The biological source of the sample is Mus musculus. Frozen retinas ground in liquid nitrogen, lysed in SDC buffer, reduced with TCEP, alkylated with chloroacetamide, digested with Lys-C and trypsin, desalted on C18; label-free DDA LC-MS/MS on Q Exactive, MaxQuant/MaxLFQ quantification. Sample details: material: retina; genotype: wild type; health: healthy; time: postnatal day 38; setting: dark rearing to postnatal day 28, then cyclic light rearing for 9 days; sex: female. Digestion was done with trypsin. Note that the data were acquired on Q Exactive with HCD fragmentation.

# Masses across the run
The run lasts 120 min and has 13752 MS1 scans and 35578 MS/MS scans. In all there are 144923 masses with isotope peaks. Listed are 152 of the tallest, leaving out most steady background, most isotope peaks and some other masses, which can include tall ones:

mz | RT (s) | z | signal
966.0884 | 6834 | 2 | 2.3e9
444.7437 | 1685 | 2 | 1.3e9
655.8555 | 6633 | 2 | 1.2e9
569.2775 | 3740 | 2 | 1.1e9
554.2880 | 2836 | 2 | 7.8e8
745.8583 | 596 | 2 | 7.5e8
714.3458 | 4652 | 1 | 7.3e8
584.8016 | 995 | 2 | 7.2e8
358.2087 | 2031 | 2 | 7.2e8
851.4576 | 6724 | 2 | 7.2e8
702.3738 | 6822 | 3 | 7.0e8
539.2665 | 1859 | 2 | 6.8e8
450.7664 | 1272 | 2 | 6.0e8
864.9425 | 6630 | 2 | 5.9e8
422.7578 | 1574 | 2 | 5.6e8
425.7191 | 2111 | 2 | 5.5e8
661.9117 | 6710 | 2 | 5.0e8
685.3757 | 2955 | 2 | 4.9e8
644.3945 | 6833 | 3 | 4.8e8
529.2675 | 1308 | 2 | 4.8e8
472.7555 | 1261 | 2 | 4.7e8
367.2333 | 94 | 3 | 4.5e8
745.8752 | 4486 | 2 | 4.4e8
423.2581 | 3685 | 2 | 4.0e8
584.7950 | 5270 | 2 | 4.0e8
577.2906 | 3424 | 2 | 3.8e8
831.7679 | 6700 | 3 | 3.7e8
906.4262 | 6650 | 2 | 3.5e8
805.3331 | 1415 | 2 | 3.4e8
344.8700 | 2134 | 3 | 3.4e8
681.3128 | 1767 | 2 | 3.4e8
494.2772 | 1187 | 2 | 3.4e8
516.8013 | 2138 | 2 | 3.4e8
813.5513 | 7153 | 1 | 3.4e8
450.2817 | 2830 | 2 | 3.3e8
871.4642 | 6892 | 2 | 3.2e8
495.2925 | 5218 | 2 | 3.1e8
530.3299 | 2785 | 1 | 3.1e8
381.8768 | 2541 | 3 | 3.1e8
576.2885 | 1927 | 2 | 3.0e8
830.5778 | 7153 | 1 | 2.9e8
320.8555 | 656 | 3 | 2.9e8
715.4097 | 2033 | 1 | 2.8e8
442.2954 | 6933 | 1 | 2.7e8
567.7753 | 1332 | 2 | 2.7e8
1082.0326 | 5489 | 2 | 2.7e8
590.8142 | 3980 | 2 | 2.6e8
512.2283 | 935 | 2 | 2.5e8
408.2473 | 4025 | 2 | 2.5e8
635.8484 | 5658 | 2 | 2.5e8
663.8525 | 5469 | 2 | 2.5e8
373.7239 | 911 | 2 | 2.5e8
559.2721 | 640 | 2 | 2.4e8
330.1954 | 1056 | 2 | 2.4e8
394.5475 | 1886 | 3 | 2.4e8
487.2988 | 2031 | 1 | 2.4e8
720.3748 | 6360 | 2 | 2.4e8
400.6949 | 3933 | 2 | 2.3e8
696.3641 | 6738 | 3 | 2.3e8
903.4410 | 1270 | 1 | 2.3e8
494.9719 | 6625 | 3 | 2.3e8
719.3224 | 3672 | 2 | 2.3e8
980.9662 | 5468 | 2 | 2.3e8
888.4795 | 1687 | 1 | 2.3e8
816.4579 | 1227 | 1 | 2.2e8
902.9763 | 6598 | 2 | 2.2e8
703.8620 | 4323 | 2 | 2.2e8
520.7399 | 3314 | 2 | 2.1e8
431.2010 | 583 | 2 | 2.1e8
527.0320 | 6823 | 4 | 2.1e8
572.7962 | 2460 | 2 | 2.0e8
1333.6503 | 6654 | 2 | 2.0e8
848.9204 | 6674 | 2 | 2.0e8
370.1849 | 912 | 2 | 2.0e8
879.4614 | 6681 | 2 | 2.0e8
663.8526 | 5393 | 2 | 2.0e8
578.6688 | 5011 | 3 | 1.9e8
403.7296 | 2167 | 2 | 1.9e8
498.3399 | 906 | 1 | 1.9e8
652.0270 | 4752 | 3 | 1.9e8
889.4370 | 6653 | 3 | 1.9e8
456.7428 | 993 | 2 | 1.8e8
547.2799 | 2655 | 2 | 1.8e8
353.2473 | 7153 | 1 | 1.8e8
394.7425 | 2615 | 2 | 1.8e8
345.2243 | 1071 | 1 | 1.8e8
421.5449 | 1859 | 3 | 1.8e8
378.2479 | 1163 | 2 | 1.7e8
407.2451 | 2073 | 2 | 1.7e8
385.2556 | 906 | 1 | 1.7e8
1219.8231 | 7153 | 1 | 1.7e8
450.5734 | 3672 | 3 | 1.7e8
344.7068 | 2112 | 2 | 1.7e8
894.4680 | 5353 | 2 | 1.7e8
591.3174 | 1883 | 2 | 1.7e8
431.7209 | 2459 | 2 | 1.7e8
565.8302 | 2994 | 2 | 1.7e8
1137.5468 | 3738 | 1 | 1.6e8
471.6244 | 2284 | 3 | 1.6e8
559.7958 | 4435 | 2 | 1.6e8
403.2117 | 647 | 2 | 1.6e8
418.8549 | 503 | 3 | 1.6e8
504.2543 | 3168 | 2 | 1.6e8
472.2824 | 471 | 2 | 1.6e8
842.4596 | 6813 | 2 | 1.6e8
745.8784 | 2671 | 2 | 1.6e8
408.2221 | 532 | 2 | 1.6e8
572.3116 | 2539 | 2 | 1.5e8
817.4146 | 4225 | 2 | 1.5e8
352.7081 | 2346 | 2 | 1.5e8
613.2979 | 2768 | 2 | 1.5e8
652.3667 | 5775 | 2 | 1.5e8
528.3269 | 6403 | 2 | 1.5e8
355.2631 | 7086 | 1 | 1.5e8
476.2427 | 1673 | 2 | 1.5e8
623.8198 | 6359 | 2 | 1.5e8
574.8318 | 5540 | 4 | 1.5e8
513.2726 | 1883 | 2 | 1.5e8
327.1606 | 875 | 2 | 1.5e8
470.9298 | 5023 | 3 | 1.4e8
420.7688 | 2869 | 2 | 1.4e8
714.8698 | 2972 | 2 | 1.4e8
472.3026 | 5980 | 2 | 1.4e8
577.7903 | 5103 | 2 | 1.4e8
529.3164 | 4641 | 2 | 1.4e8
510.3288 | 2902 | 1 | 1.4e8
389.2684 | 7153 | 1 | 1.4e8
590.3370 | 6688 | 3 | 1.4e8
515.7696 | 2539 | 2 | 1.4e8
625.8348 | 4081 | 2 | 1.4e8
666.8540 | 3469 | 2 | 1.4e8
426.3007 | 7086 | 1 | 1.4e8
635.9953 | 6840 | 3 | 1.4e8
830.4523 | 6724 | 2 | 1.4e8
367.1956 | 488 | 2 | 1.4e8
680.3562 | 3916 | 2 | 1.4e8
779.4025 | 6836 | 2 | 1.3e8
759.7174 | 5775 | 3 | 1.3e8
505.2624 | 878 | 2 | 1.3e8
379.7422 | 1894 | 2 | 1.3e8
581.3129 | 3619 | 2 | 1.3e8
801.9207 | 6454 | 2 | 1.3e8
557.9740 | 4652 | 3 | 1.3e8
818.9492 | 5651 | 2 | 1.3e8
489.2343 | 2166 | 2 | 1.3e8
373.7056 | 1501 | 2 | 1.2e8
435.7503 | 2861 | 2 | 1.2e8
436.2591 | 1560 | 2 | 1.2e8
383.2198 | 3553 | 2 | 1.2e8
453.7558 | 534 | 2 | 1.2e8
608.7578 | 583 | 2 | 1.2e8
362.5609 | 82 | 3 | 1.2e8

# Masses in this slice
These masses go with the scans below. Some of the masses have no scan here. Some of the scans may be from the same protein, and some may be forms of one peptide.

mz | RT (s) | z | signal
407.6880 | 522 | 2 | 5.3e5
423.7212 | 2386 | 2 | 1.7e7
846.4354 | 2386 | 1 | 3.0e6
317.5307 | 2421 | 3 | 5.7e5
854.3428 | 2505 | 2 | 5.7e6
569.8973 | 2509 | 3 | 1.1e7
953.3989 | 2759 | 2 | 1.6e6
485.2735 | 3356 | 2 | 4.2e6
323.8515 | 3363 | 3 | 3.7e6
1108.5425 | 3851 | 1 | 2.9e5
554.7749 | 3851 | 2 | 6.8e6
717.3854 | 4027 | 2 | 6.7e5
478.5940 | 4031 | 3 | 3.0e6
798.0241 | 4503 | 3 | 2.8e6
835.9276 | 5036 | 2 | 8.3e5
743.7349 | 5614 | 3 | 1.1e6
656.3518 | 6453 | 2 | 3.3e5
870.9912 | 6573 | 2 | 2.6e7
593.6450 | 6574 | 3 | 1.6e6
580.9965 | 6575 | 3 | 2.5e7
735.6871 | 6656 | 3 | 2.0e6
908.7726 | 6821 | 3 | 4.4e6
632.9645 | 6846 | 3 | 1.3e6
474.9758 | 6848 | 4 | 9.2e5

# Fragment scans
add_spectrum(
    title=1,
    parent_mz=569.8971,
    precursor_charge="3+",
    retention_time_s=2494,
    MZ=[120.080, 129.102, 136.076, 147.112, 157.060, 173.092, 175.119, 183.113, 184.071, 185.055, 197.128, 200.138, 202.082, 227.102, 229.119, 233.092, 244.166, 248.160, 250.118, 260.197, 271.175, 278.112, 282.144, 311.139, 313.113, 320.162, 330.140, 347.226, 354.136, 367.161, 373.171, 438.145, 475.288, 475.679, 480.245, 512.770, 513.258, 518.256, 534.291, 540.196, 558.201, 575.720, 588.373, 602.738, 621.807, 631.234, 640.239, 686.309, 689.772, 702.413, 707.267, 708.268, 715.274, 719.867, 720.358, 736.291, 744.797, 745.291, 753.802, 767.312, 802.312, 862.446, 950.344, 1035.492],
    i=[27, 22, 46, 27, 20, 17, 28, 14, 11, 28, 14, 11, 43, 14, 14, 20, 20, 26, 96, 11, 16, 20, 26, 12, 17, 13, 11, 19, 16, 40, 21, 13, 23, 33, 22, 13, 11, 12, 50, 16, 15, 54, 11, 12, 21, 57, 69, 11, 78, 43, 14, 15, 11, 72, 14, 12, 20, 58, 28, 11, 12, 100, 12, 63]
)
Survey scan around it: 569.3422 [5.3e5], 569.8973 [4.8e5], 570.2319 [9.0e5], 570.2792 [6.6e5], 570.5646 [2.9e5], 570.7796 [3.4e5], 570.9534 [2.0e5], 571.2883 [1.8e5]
Proposed peptide: SNQVEAEGADAGPAPEAG and a calcium ion in place of two protons (+37.947 Da), position not fixed by the fragments (40%)
Source protein: Peripherin-2 (Prph2, P15499), if the peptide is right
Fragment matches: b2 202.082; b2-NH3 185.055; b3-NH3 313.113; y8 707.267; y11 950.344; b2-H2O 184.071; b3 330.140

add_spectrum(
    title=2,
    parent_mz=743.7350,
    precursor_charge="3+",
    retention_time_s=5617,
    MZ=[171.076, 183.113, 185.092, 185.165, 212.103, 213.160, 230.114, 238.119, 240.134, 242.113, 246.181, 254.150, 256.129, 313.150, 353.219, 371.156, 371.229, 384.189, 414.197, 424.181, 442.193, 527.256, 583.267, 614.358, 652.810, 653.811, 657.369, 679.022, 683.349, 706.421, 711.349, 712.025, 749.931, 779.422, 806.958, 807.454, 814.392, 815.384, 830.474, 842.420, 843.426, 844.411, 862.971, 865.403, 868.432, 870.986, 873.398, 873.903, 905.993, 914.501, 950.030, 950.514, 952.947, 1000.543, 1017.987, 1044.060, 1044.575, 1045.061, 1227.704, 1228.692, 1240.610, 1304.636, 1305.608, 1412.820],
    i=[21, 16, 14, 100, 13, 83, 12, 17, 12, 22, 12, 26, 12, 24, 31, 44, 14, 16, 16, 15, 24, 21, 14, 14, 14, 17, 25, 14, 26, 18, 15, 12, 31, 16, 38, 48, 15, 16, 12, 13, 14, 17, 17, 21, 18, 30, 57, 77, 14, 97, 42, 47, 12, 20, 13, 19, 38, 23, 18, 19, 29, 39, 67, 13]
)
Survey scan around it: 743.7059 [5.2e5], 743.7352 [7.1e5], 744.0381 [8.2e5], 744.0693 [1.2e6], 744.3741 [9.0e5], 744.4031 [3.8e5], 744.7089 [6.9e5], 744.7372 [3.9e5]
Proposed peptide: AASTASQNSAIINDRLQELVK (99%)
Source protein: Cyclic nucleotide-gated channel beta-1 (Cngb1, E1AZ71)
Fragment matches: y16^2 914.501; y14^2 isotope 807.454; y17^2 950.030; y14^2 806.958; y13^2 749.931; y15^2 870.986; b4-H2O 313.150; y18^2 1000.543; y19^2 1044.060; y10 1227.704; y12^2 706.421; b5-H2O 384.189; y16-NH3^2 905.993; y10^2 614.358; b3-H2O 212.103; y2 246.181; b3 230.114

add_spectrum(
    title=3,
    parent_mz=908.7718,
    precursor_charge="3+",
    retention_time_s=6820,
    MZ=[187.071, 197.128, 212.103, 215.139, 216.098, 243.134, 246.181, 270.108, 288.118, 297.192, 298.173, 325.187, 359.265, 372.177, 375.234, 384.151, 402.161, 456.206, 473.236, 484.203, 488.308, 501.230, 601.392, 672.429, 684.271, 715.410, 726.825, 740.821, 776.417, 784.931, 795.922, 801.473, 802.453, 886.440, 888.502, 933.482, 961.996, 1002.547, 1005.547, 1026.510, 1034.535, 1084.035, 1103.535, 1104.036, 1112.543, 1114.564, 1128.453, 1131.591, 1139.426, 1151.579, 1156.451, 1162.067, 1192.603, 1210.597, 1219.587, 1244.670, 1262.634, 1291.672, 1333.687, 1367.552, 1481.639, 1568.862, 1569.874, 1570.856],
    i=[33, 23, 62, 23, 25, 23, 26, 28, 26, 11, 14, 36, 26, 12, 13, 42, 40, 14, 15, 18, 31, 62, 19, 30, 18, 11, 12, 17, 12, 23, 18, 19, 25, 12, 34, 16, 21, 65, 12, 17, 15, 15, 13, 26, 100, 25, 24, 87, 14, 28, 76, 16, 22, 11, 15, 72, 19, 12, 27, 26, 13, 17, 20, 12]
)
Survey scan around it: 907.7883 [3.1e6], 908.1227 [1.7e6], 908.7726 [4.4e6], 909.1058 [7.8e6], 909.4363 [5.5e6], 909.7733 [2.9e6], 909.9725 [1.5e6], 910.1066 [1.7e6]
Proposed peptide: not identified

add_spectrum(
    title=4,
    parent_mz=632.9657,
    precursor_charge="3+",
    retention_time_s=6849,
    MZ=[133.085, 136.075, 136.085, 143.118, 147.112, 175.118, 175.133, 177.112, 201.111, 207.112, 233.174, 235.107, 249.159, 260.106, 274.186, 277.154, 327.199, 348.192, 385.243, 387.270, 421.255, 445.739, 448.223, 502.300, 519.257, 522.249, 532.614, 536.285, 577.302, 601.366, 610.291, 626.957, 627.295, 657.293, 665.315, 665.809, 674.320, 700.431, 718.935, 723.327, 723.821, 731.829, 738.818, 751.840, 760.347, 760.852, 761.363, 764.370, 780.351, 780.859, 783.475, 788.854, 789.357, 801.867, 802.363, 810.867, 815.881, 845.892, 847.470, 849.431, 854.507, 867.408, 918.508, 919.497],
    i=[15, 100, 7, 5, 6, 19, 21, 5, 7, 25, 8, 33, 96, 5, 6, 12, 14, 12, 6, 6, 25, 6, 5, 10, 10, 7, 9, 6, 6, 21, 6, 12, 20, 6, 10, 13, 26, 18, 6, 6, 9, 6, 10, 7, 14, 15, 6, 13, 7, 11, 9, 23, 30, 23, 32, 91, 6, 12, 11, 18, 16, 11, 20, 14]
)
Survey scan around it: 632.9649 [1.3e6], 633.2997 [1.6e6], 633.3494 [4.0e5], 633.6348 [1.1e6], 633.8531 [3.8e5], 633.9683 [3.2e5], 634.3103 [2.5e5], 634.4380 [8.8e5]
Proposed peptide: YITGDQLGALYQDFVR with a calcium ion in place of two protons (+37.947 Da); the site is not settled (90%)
Source protein: Gamma-enolase (Eno2, P17183)
Fragment matches: Imm-Y 136.075; a2 249.159; y14^2 810.867; y14-H2O^2 isotope 802.363; y11^2 674.320; y3 421.255; y14-H2O^2 801.867; prec-H2O^3 isotope 627.295; y1 175.118; y13^2 isotope 760.852; y13^2 760.347; y11-NH3^2 665.809; prec-H2O^3 626.957; b2 277.154; ALY internal 348.192; y15^2 867.408; y11-H2O^2 665.315; y12-NH3^2 723.327; y12^2 731.829; y2 274.186; y10^2 610.291

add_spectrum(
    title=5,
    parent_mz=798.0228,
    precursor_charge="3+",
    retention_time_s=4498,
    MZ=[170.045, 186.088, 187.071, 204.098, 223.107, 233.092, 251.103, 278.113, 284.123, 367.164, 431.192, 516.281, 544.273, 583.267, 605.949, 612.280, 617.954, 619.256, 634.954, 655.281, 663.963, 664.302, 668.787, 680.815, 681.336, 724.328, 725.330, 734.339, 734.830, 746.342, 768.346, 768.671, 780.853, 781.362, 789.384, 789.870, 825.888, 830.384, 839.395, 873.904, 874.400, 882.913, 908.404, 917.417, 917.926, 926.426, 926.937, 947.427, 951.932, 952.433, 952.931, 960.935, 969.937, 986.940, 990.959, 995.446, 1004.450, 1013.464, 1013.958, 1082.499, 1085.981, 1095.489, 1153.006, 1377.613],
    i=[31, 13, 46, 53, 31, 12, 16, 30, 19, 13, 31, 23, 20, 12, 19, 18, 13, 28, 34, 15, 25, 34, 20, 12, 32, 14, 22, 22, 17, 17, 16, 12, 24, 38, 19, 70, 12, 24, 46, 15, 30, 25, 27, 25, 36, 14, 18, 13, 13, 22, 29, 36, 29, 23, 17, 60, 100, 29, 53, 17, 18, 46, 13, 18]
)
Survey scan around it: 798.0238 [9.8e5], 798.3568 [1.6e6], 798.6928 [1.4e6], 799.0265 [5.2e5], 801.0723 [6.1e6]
Proposed peptide: PGEFIHTNWTGHGGSVSSSSYNA (99%)
Source protein: 6-phosphogluconate dehydrogenase, decarboxylating (Pgd, Q9DCD0)
Fragment matches: b20-H2O^2 1004.450; b15^2 789.870; b20^2 isotope 1013.958; y2 204.098; y2-NH3 187.071; b16^2 839.395; b19-H2O^2 960.935; b18-NH3^2 917.926; b6 681.336; b4 431.192; SY-CO internal 223.107; YN internal 278.113; b17-NH3^2 874.400; b20^2 1013.464; b19^2 969.937; b18-H2O^2 917.417; b17^2 882.913; b16-H2O^2 830.384; b15-H2O^2 780.853; a5 516.281; b5 544.273; b3 284.123; b12 1377.613; b21-H2O^2 1085.981; b11-NH3^2 612.280; b9 1082.499; b14^2 746.342; SY internal 251.103; b17-H2O^2 873.904; b18^2 926.426; y3 367.164; y2-H2O 186.088; b12-NH3^2 680.815; b10-H2O^2 583.267; SY-H2O internal 233.092

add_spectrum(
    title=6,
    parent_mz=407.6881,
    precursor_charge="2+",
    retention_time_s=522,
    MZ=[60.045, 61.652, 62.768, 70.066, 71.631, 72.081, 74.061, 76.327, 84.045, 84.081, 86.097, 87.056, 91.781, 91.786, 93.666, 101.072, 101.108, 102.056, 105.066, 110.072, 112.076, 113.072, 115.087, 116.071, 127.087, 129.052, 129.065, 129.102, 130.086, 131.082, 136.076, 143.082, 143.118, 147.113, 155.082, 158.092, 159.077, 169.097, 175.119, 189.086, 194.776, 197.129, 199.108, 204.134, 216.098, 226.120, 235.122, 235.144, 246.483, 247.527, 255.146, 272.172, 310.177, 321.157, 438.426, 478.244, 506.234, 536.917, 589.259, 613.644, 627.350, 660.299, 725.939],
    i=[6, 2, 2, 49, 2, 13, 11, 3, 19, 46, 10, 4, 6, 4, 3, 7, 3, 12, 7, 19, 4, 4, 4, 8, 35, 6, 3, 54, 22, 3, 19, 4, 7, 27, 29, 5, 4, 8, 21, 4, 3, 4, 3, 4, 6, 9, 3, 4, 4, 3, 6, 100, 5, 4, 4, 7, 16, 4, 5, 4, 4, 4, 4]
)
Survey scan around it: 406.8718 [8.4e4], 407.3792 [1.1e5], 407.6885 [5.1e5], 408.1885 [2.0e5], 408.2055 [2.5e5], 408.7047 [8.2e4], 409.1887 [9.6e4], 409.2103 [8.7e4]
Proposed peptide: GPASDDPR (95%)
Source protein: Protein kinase C beta type (Prkcb, P68404)
Fragment matches: y2 272.172; Imm-P 70.066; a2 127.087; b2 155.082; y1 175.119; b3 226.120; Imm-S 60.045; y2-NH3 255.146; y1-NH3 158.092; y5 589.259; y6 660.299

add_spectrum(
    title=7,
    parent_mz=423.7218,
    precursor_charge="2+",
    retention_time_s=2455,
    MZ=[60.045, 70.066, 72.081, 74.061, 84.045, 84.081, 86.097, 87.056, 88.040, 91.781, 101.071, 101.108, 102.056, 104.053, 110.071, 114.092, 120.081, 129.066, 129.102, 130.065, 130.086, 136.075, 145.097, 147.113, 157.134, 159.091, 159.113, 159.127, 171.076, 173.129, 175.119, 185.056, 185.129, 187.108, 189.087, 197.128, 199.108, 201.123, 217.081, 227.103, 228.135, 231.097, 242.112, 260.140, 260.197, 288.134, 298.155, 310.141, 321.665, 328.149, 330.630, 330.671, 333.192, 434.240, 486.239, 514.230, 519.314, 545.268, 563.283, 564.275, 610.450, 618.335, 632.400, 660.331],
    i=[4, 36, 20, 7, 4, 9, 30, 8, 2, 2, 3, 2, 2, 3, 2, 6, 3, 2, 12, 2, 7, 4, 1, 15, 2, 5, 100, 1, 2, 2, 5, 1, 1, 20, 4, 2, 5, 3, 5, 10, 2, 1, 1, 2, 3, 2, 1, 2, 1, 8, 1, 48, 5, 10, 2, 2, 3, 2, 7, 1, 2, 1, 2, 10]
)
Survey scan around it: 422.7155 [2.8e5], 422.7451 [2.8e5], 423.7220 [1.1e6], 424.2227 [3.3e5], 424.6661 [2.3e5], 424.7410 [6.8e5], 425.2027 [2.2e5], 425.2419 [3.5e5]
Proposed peptide: SVPETWK (99%)
Source protein: Peripherin-2 (Prph2, P15499)
Fragment matches: a2 159.113; y5^2 330.671; Imm-P 70.066; Imm-V 72.081; b2 187.108; y1 147.113; y1-H2O 129.102; y3 434.240; y5 660.331; PE internal 227.103; Imm-K-NH3 84.081; PET internal 328.149; Imm-T 74.061; y1-NH3 130.086; y4 563.283; Imm-W 159.091; PE-CO internal 199.108; y2 333.192; Imm-E-H2O 84.045; a1 60.045; TW-CO internal 260.140; y4-H2O 545.268; TW internal 288.134; PETW internal 514.230; VP internal 197.128; PET-H2O internal 310.141; Imm-K 101.108; Imm-E 102.056; ET internal 231.097; y5-H2O^2 321.665

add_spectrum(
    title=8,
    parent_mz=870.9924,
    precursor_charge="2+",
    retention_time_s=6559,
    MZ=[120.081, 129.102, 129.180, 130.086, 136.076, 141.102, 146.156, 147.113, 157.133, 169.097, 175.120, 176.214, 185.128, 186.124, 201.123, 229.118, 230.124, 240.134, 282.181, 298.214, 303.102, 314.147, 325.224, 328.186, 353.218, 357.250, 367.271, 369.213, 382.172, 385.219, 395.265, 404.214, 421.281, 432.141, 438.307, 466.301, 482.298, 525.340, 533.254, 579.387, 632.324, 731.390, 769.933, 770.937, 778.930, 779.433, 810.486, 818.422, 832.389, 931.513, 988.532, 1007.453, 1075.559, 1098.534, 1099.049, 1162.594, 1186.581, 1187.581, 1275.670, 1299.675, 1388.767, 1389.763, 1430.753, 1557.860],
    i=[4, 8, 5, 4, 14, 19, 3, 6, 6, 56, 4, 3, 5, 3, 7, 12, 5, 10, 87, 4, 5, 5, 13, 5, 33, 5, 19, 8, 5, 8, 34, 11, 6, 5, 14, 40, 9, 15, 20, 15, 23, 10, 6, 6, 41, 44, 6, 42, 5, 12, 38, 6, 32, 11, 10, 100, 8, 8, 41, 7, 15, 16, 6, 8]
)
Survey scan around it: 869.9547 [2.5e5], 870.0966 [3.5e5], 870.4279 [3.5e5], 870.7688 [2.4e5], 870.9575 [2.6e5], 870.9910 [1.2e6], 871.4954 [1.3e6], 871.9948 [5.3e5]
Proposed peptide: IAPALISSGISVVEQEK (99%)
Source protein: Gamma-enolase (Eno2, P17183)
Fragment matches: y11 1162.594; b3 282.181; AP internal 169.097; y15^2 isotope 779.433; y7 818.422; y12 1275.670; y15^2 778.930; b5 466.301; y9 988.532; PALI internal 395.265; b4 353.218; y10 1075.559; y5 632.324; y4 533.254; AP-CO internal 141.102; y13 isotope 1389.763; b6 579.387; y13 1388.767; a5 438.307; a4 325.224; y8 931.513; VE internal 229.118; y3 404.214; APA internal 240.134; y6 731.390; PALIS internal 482.298; y1-H2O 129.102; IS internal 201.123; a2 157.133; y15-H2O^2 769.933; y1 147.113; b2 185.128; VVE internal 328.186; ALI internal 298.214; y1-NH3 130.086

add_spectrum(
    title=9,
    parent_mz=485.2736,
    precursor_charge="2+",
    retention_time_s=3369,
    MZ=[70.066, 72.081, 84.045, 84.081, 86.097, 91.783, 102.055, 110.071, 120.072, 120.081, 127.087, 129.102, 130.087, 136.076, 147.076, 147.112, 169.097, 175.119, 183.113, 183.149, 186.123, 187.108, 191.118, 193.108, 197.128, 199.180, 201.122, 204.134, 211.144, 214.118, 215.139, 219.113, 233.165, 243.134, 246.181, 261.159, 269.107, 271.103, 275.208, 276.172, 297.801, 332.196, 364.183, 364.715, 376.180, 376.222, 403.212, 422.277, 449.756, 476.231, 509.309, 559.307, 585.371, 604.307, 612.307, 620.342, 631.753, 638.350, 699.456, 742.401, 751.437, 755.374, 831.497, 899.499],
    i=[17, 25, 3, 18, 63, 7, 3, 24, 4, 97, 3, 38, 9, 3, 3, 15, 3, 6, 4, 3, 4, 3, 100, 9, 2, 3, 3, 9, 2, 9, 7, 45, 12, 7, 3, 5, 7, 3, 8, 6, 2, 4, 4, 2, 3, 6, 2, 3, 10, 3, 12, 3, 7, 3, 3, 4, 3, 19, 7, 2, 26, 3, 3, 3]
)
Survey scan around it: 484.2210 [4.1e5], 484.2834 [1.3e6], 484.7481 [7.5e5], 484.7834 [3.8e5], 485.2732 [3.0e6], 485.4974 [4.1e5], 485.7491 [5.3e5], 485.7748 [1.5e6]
Proposed peptide: AFLESFKK (99%)
Source protein: Peripherin-2 (Prph2, P15499)
Fragment matches: a2 191.118; Imm-F 120.081; Imm-L/I 86.097; b2 219.113; y1-H2O 129.102; y6 751.437; y5 638.350; Imm-K-NH3 84.081; y1 147.112; FL-CO internal 233.165; y4 509.309; y7^2 449.756; y1-NH3 130.087; y2 275.208; LE internal 243.134; LE-CO internal 215.139; y6^2 376.222; FK internal 276.172; FL internal 261.159; y5-H2O 620.342; b3 332.196; Imm-E 102.055; Imm-E-H2O 84.045; y3 422.277; b7-H2O^2 403.212

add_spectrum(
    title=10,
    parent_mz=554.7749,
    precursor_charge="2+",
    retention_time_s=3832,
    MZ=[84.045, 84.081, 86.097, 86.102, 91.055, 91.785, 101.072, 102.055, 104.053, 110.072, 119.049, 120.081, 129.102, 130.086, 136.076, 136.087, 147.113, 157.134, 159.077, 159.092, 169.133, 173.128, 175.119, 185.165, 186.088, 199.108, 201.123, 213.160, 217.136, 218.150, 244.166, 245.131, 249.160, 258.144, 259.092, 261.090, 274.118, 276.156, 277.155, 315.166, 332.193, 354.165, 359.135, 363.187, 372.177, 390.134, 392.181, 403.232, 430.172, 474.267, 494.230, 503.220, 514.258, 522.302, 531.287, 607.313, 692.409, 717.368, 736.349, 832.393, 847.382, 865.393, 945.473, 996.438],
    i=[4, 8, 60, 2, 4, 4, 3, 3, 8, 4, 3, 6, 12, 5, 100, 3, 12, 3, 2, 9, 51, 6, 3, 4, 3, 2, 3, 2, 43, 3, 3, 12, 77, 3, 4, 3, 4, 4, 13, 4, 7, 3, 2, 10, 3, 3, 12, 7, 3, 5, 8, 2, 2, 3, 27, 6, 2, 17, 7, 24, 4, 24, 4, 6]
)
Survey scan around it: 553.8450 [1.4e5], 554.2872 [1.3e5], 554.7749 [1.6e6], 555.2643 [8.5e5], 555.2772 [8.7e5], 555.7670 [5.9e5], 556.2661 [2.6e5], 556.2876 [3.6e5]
Proposed peptide: YLDWGAANAK (99%)
Source protein: Gamma-crystallin B (Crygb, P04344)
Fragment matches: Imm-Y 136.076; a2 249.160; Imm-L/I 86.097; y6 531.287; y8 832.393; y7 717.368; b2 277.155; y1 147.113; y1-H2O 129.102; b3 392.181; Imm-W 159.092; Imm-K-NH3 84.081; y4 403.232; y3 332.193; y5 474.267; y1-NH3 130.086; y9 945.473; y3-NH3 315.166; AN internal 186.088; y2-NH3 201.123; DWGA internal 430.172; y2 218.150; y6-NH3 514.258; DWG internal 359.135
Likely co-fragmented peptide: LMEEIMSEK, charge 2, m/z 555.26; its peaks: b2 245.131; y2 276.156; y3 363.187; y4 494.230; b4 503.220; y5 607.313; y6 736.349; y7 865.393; y8 996.438

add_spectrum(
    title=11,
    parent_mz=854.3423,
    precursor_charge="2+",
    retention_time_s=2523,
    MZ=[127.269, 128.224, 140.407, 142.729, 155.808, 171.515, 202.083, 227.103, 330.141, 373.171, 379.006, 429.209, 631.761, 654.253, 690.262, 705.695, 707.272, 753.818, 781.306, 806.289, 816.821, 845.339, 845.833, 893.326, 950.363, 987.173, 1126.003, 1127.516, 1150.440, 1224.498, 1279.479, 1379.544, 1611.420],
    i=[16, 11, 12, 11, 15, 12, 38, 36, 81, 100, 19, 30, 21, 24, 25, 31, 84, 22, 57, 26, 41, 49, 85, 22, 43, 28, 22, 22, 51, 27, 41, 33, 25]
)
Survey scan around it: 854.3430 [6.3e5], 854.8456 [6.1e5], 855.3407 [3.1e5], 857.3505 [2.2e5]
Proposed peptide: SNQVEAEGADAGPAPEAG with a calcium ion in place of two protons (+37.947 Da); the site is not settled (40%)
Source protein: Peripherin-2 (Prph2, P15499), if the peptide is right
Fragment matches: y4 373.171; prec-NH3^2 845.833; b3 330.141; y13 1150.440; prec-H2O^2 845.339; y11 950.363; y14 1279.479; b2 202.083; PE internal 227.103; b4 429.209; y10 893.326

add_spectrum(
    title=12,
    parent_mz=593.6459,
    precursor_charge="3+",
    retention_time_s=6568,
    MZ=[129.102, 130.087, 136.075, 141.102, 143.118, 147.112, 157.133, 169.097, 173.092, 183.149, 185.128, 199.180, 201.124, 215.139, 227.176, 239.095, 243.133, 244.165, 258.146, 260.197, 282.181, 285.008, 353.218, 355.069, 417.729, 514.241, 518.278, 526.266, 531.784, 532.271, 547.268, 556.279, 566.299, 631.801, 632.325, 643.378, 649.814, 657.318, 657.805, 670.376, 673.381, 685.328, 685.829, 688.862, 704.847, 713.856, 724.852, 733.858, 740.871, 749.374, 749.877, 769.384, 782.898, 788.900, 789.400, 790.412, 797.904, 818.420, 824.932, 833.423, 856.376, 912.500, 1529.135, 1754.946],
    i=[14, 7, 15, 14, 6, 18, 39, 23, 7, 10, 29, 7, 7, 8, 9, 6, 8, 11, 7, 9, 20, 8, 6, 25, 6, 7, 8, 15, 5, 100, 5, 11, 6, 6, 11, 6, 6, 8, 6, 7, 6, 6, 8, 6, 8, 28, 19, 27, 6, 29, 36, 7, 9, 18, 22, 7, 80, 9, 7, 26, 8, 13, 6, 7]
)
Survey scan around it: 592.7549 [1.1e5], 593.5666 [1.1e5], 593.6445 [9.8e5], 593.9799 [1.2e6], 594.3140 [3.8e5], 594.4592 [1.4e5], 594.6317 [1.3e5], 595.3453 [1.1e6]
Proposed peptide: IAPALISSGISVVEQEK with a calcium ion in place of two protons (+37.947 Da) (unlocalised) (40%)
Source protein: Gamma-enolase (Eno2, P17183), if the peptide is right
Fragment matches: y15^3 532.271; y15^2 797.904; a2 157.133; y14^2 isotope 749.877; b2 185.128; y14^2 749.374; y13^2 713.856; y16^2 833.423; y15-H2O^2 isotope 789.400; b3 282.181; y1 147.112; y15-H2O^2 788.900; y1-H2O 129.102; y7 856.376; y13-H2O^2 704.847; y12^2 657.318; y2-H2O 258.146; y1-NH3 130.087; y14-NH3^2 740.871; b4 353.218

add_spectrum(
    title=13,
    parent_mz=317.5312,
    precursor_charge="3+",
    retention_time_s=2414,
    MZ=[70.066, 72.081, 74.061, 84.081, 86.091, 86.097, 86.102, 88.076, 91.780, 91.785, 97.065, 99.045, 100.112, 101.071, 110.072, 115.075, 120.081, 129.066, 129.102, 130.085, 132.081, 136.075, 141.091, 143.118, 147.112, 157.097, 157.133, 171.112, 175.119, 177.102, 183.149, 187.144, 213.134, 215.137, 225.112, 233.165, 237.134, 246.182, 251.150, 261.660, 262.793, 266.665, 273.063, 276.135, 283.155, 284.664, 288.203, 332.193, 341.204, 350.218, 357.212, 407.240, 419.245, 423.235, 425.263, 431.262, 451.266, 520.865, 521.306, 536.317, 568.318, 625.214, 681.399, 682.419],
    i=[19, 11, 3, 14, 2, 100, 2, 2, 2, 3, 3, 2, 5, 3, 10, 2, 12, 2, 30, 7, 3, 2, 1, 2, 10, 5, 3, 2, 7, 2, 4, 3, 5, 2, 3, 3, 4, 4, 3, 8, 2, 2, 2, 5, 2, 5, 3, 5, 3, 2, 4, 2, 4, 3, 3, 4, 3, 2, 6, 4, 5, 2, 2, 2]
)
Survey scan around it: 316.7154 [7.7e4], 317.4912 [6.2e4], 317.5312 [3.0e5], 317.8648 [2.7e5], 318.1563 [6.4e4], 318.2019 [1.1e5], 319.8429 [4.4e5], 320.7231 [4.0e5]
Proposed peptide: LGVLHVGQK (99%)
Source protein: Phosphatidylinositol-3-phosphatase SAC1 (Sacm1l, Q9EP69)
Fragment matches: Imm-L/I 86.097; y1-H2O 129.102; Imm-K-NH3 84.081; Imm-V 72.081; y1 147.112; Imm-H 110.072; y1-NH3 130.085; y5^2 284.664; y5 568.318; y3 332.193; GV internal 157.097; y4 431.262; y8^2 419.245; HV internal 237.134; LH internal 251.150; y6^2 341.204; Imm-Q 101.071; y1^2 74.061; a2 143.118; y6 681.399; GVLH internal 407.240; VLH internal 350.218; b2 171.112

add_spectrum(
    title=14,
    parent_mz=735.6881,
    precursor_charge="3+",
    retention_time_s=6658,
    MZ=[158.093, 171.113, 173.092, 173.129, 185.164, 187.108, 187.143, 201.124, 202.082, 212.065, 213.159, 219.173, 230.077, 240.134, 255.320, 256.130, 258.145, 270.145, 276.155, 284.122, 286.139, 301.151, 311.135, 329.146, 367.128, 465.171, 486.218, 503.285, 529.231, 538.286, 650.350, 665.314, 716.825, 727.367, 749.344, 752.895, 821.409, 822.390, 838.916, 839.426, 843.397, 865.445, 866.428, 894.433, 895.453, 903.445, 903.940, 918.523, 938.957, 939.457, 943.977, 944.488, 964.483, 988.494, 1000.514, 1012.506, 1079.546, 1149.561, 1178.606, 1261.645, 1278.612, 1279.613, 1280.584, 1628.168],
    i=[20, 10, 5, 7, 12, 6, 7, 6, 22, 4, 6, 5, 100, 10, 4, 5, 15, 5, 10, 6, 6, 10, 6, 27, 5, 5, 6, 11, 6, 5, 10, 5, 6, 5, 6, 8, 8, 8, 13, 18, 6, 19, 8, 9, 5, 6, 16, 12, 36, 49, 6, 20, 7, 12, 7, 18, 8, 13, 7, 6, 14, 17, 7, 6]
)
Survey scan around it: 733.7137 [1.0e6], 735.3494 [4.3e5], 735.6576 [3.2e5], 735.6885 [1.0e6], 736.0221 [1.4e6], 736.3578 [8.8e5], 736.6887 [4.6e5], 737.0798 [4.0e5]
Proposed peptide: (cam)-GDVAEGDLIEHFSQFGAVEK (60%); alternatively GD(cam)VAEGDLIEHFSQFGAVEK (10%)
The doubt is over which residue is modified.
Source protein: Heterogeneous nuclear ribonucleoprotein A0 (Hnrnpa0, Q9CX86), if the peptide is right
Fragment matches, taking the likeliest candidate: b2 230.077; y17^2 isotope 939.457; y17^2 938.957; b3 329.146; a2 202.082; y8 865.445; y15^2 isotope 839.426; y9 1012.506; y11 isotope 1279.613; y2-H2O 258.145; y11 1278.612; y15^2 838.916; y10 1149.561; y18^2 988.494; y5 503.285; a3 301.151; y6 650.350; VA internal 171.113; y2 276.155; y16-H2O^2 894.433; y13^2 752.895; b3-H2O 311.135; y16^2 903.445; DVA internal 286.139; b5 529.231; b2-H2O 212.065

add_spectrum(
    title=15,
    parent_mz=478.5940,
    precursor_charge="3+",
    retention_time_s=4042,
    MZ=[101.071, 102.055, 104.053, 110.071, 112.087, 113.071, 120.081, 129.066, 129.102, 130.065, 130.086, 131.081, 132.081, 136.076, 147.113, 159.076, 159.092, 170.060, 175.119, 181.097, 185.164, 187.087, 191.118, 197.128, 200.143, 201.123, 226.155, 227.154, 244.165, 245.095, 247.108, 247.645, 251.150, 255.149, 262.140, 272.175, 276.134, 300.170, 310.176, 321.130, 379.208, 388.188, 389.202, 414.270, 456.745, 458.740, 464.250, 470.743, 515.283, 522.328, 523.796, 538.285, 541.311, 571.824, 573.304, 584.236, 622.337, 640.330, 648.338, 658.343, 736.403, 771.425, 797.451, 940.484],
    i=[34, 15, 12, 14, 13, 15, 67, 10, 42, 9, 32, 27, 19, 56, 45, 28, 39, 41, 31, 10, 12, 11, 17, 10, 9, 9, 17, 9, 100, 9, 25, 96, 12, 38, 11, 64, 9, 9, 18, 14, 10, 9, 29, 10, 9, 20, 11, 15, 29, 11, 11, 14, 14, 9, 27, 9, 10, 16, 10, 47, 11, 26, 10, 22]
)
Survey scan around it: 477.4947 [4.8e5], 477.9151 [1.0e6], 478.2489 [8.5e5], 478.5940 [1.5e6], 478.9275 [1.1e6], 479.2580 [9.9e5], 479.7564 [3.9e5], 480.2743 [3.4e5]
Proposed peptide: (pyro)-QYLLRPGEYRR (85%)
Source protein: Gamma-crystallin D (Crygd, P04342) (or a close relative)
Fragment matches: y3^2 247.645; Imm-Y 136.076; Imm-Q 101.071; y1 175.119; y6^2 389.202; y8-NH3^2 515.283; a2 247.108; b8 940.484; y7-NH3^2 458.740; b8^2 470.743; Imm-E 102.055; Imm-R-NH3 112.087; y8^2 523.796; b6-H2O 736.403; y9-NH3^2 571.824; b3 388.188

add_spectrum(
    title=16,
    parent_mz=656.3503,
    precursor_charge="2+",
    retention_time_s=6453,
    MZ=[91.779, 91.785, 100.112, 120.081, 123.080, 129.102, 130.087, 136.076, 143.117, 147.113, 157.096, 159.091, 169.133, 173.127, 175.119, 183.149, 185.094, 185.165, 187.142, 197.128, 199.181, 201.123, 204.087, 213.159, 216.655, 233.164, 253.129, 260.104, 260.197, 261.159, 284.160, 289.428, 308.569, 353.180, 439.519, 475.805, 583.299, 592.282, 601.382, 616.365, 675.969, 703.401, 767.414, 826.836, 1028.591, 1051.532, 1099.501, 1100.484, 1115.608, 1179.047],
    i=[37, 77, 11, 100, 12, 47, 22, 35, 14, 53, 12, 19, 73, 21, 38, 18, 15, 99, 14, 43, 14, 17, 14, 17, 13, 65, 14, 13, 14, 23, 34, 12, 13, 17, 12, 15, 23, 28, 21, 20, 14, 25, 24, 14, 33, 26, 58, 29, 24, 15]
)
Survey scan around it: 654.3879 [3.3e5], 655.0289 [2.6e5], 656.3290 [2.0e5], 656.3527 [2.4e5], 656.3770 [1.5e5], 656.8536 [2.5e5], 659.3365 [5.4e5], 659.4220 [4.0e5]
Proposed peptide: LFSNFSGADLLK (85%)
Source protein: Upstream-binding protein 1 (Ubp1, Q811S7)
Fragment matches: Imm-F 120.081; a2 233.164; y1 147.113; y1-H2O 129.102; b5-NH3 592.282; y10 1051.532; y7 703.401; b2 261.159; y1-NH3 130.087; y6 616.365; y2 260.197

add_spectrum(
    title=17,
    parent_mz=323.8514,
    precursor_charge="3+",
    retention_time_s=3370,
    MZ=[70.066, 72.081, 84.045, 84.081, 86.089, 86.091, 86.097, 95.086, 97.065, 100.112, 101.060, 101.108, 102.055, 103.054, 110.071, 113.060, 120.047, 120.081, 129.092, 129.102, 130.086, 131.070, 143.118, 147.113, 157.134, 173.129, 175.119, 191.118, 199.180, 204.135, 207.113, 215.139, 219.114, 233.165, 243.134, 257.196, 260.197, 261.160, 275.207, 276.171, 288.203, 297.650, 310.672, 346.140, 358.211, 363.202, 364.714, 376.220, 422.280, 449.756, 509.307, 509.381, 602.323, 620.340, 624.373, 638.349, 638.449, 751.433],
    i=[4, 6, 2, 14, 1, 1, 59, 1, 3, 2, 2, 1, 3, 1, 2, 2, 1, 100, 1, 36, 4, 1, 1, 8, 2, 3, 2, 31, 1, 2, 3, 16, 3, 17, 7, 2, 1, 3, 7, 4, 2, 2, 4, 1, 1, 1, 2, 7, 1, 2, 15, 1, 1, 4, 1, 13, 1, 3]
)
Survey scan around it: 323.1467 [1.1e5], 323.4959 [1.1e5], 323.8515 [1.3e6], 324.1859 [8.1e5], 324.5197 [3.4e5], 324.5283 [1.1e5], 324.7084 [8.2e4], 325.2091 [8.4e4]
The same neutral mass as scan 9, at another charge and at about the same time. Recurring here: that scan's y1, y2, y3, y4, y5, y6, y6^2 and y7^2.
Proposed peptide: AFLESFKK (99%)
Source protein: Peripherin-2 (Prph2, P15499)
Fragment matches: Imm-F 120.081; Imm-L/I 86.097; y1-H2O 129.102; a2 191.118; FL-CO internal 233.165; LE-CO internal 215.139; y4 509.307; Imm-K-NH3 84.081; y5 638.349; y1 147.113; y6^2 376.220; LE internal 243.134; y2 275.207; y1-NH3 130.086; y5-H2O^2 310.672; FK internal 276.171; y5-H2O 620.340; y6 751.433; FL internal 261.160; b2 219.114; Imm-E 102.055; y7^2 449.756; Imm-E-H2O 84.045; y2-H2O 257.196; Imm-K 101.108; y3 422.280; SFK internal 363.202

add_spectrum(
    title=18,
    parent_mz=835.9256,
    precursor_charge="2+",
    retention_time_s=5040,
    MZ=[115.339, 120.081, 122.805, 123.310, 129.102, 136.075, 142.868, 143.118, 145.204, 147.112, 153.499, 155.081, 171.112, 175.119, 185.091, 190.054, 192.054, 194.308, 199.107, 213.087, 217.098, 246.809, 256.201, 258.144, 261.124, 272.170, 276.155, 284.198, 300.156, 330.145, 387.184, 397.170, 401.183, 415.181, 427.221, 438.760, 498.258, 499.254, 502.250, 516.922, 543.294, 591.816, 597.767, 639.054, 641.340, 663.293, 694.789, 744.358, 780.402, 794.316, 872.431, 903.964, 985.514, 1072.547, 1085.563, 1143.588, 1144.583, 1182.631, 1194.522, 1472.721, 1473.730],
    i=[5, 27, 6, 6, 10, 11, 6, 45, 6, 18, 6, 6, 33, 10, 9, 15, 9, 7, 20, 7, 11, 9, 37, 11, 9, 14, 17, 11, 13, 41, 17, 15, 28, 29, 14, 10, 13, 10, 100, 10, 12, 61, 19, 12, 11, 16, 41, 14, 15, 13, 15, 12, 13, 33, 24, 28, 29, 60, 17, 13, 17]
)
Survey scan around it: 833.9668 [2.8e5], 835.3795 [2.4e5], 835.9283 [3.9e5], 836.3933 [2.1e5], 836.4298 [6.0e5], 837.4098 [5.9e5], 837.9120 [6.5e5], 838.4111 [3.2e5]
Proposed peptide: TPSELASIQELPEEK (99%)
Source protein: Cyclic nucleotide-gated channel beta-1 (Cngb1, E1AZ71)
Fragment matches: y4 502.250; y9 1072.547; a2 171.112; y10 isotope 1144.583; b4 415.181; y10 1143.588; b2 199.107; y1 147.112; y3-H2O 387.184; y2 276.155; y7 872.431; b4-H2O 397.170; y8 985.514; a3 258.144; y1-H2O 129.102

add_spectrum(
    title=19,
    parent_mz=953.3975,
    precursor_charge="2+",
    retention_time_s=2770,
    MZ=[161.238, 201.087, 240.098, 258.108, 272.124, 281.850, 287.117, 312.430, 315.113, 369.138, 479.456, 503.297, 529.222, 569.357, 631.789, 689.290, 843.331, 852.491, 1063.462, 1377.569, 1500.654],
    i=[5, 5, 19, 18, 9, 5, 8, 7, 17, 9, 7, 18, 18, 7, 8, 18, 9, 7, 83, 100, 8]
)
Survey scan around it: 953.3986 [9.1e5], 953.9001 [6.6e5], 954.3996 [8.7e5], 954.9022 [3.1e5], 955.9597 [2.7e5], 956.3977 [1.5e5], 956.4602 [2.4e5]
Proposed peptide: AAEQEPGC(cam)PGMC(cam)DVQTR (90%)
Source protein: a variant or close relative of Cyclic nucleotide-gated channel beta-1 (Cngb1, E1AZ71)
Fragment matches: y12 1377.569; y9 1063.462; EQ-H2O internal 240.098; b5 529.222; y12^2 689.290; y4 503.297; EQ internal 258.108; PGC(cam) internal 315.113; b8 843.331; b3 272.124; AE internal 201.087

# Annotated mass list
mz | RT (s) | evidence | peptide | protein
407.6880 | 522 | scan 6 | GPASDDPR | Prkcb
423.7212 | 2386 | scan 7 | SVPETWK | Prph2
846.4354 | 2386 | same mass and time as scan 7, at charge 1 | SVPETWK | Prph2
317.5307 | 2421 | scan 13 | LGVLHVGQK | Sacm1l
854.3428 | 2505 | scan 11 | SNQVEAEGADAGPAPEAG and a calcium ion in place of two protons (+37.947 Da), position not fixed by the fragments (only a guess) | Prph2, if the peptide is right
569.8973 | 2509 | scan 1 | SNQVEAEGADAGPAPEAG with a calcium ion in place of two protons (+37.947 Da); the site is not settled (only a guess) | Prph2, if the peptide is right
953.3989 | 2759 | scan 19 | AAEQEPGC(cam)PGMC(cam)DVQTR | a variant or close relative of Cngb1
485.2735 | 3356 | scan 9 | AFLESFKK | Prph2
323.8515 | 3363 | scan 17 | AFLESFKK | Prph2
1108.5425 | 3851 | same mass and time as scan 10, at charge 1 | YLDWGAANAK | Crygb
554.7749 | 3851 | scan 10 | YLDWGAANAK | Crygb
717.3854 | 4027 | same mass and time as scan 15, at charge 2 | (pyro)-QYLLRPGEYRR | Crygd (or a close relative)
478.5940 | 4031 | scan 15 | (pyro)-QYLLRPGEYRR | Crygd (or a close relative)
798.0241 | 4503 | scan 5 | PGEFIHTNWTGHGGSVSSSSYNA | Pgd
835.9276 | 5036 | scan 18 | TPSELASIQELPEEK | Cngb1
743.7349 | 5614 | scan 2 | AASTASQNSAIINDRLQELVK | Cngb1
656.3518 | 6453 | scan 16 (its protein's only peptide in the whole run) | LFSNFSGADLLK | Ubp1 (rests on one peptide)
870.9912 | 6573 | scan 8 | IAPALISSGISVVEQEK | Eno2
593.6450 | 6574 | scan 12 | IAPALISSGISVVEQEK and a calcium ion in place of two protons (+37.947 Da), position not fixed by the fragments (only a guess) | Eno2, if the peptide is right
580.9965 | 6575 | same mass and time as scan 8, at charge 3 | IAPALISSGISVVEQEK | Eno2
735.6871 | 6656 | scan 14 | (cam)-GDVAEGDLIEHFSQFGAVEK (uncertain) | Hnrnpa0, if the peptide is right
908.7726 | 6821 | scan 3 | unknown | -
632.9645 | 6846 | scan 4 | YITGDQLGALYQDFVR with a calcium ion in place of two protons (+37.947 Da) (unlocalised) | Eno2
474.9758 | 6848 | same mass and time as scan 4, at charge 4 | YITGDQLGALYQDFVR and a calcium ion in place of two protons (+37.947 Da), position not fixed by the fragments | Eno2

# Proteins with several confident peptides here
- Scans 2, 18 and 19: 3 peptides of Cyclic nucleotide-gated channel beta-1 (Cngb1, E1AZ71) or of its close relatives.
- Scans 4 and 8: 2 peptides of Gamma-enolase (Eno2, P17183). These scans cover residues 73-89 and 270-285 of its 434 residues. Scan 12 may belong here too.
- Scans 7, 9 and 17: 2 peptides of Peripherin-2 (Prph2, P15499). These scans cover residues 311-325 of its 346 residues. Scans 1 and 11 may belong here too.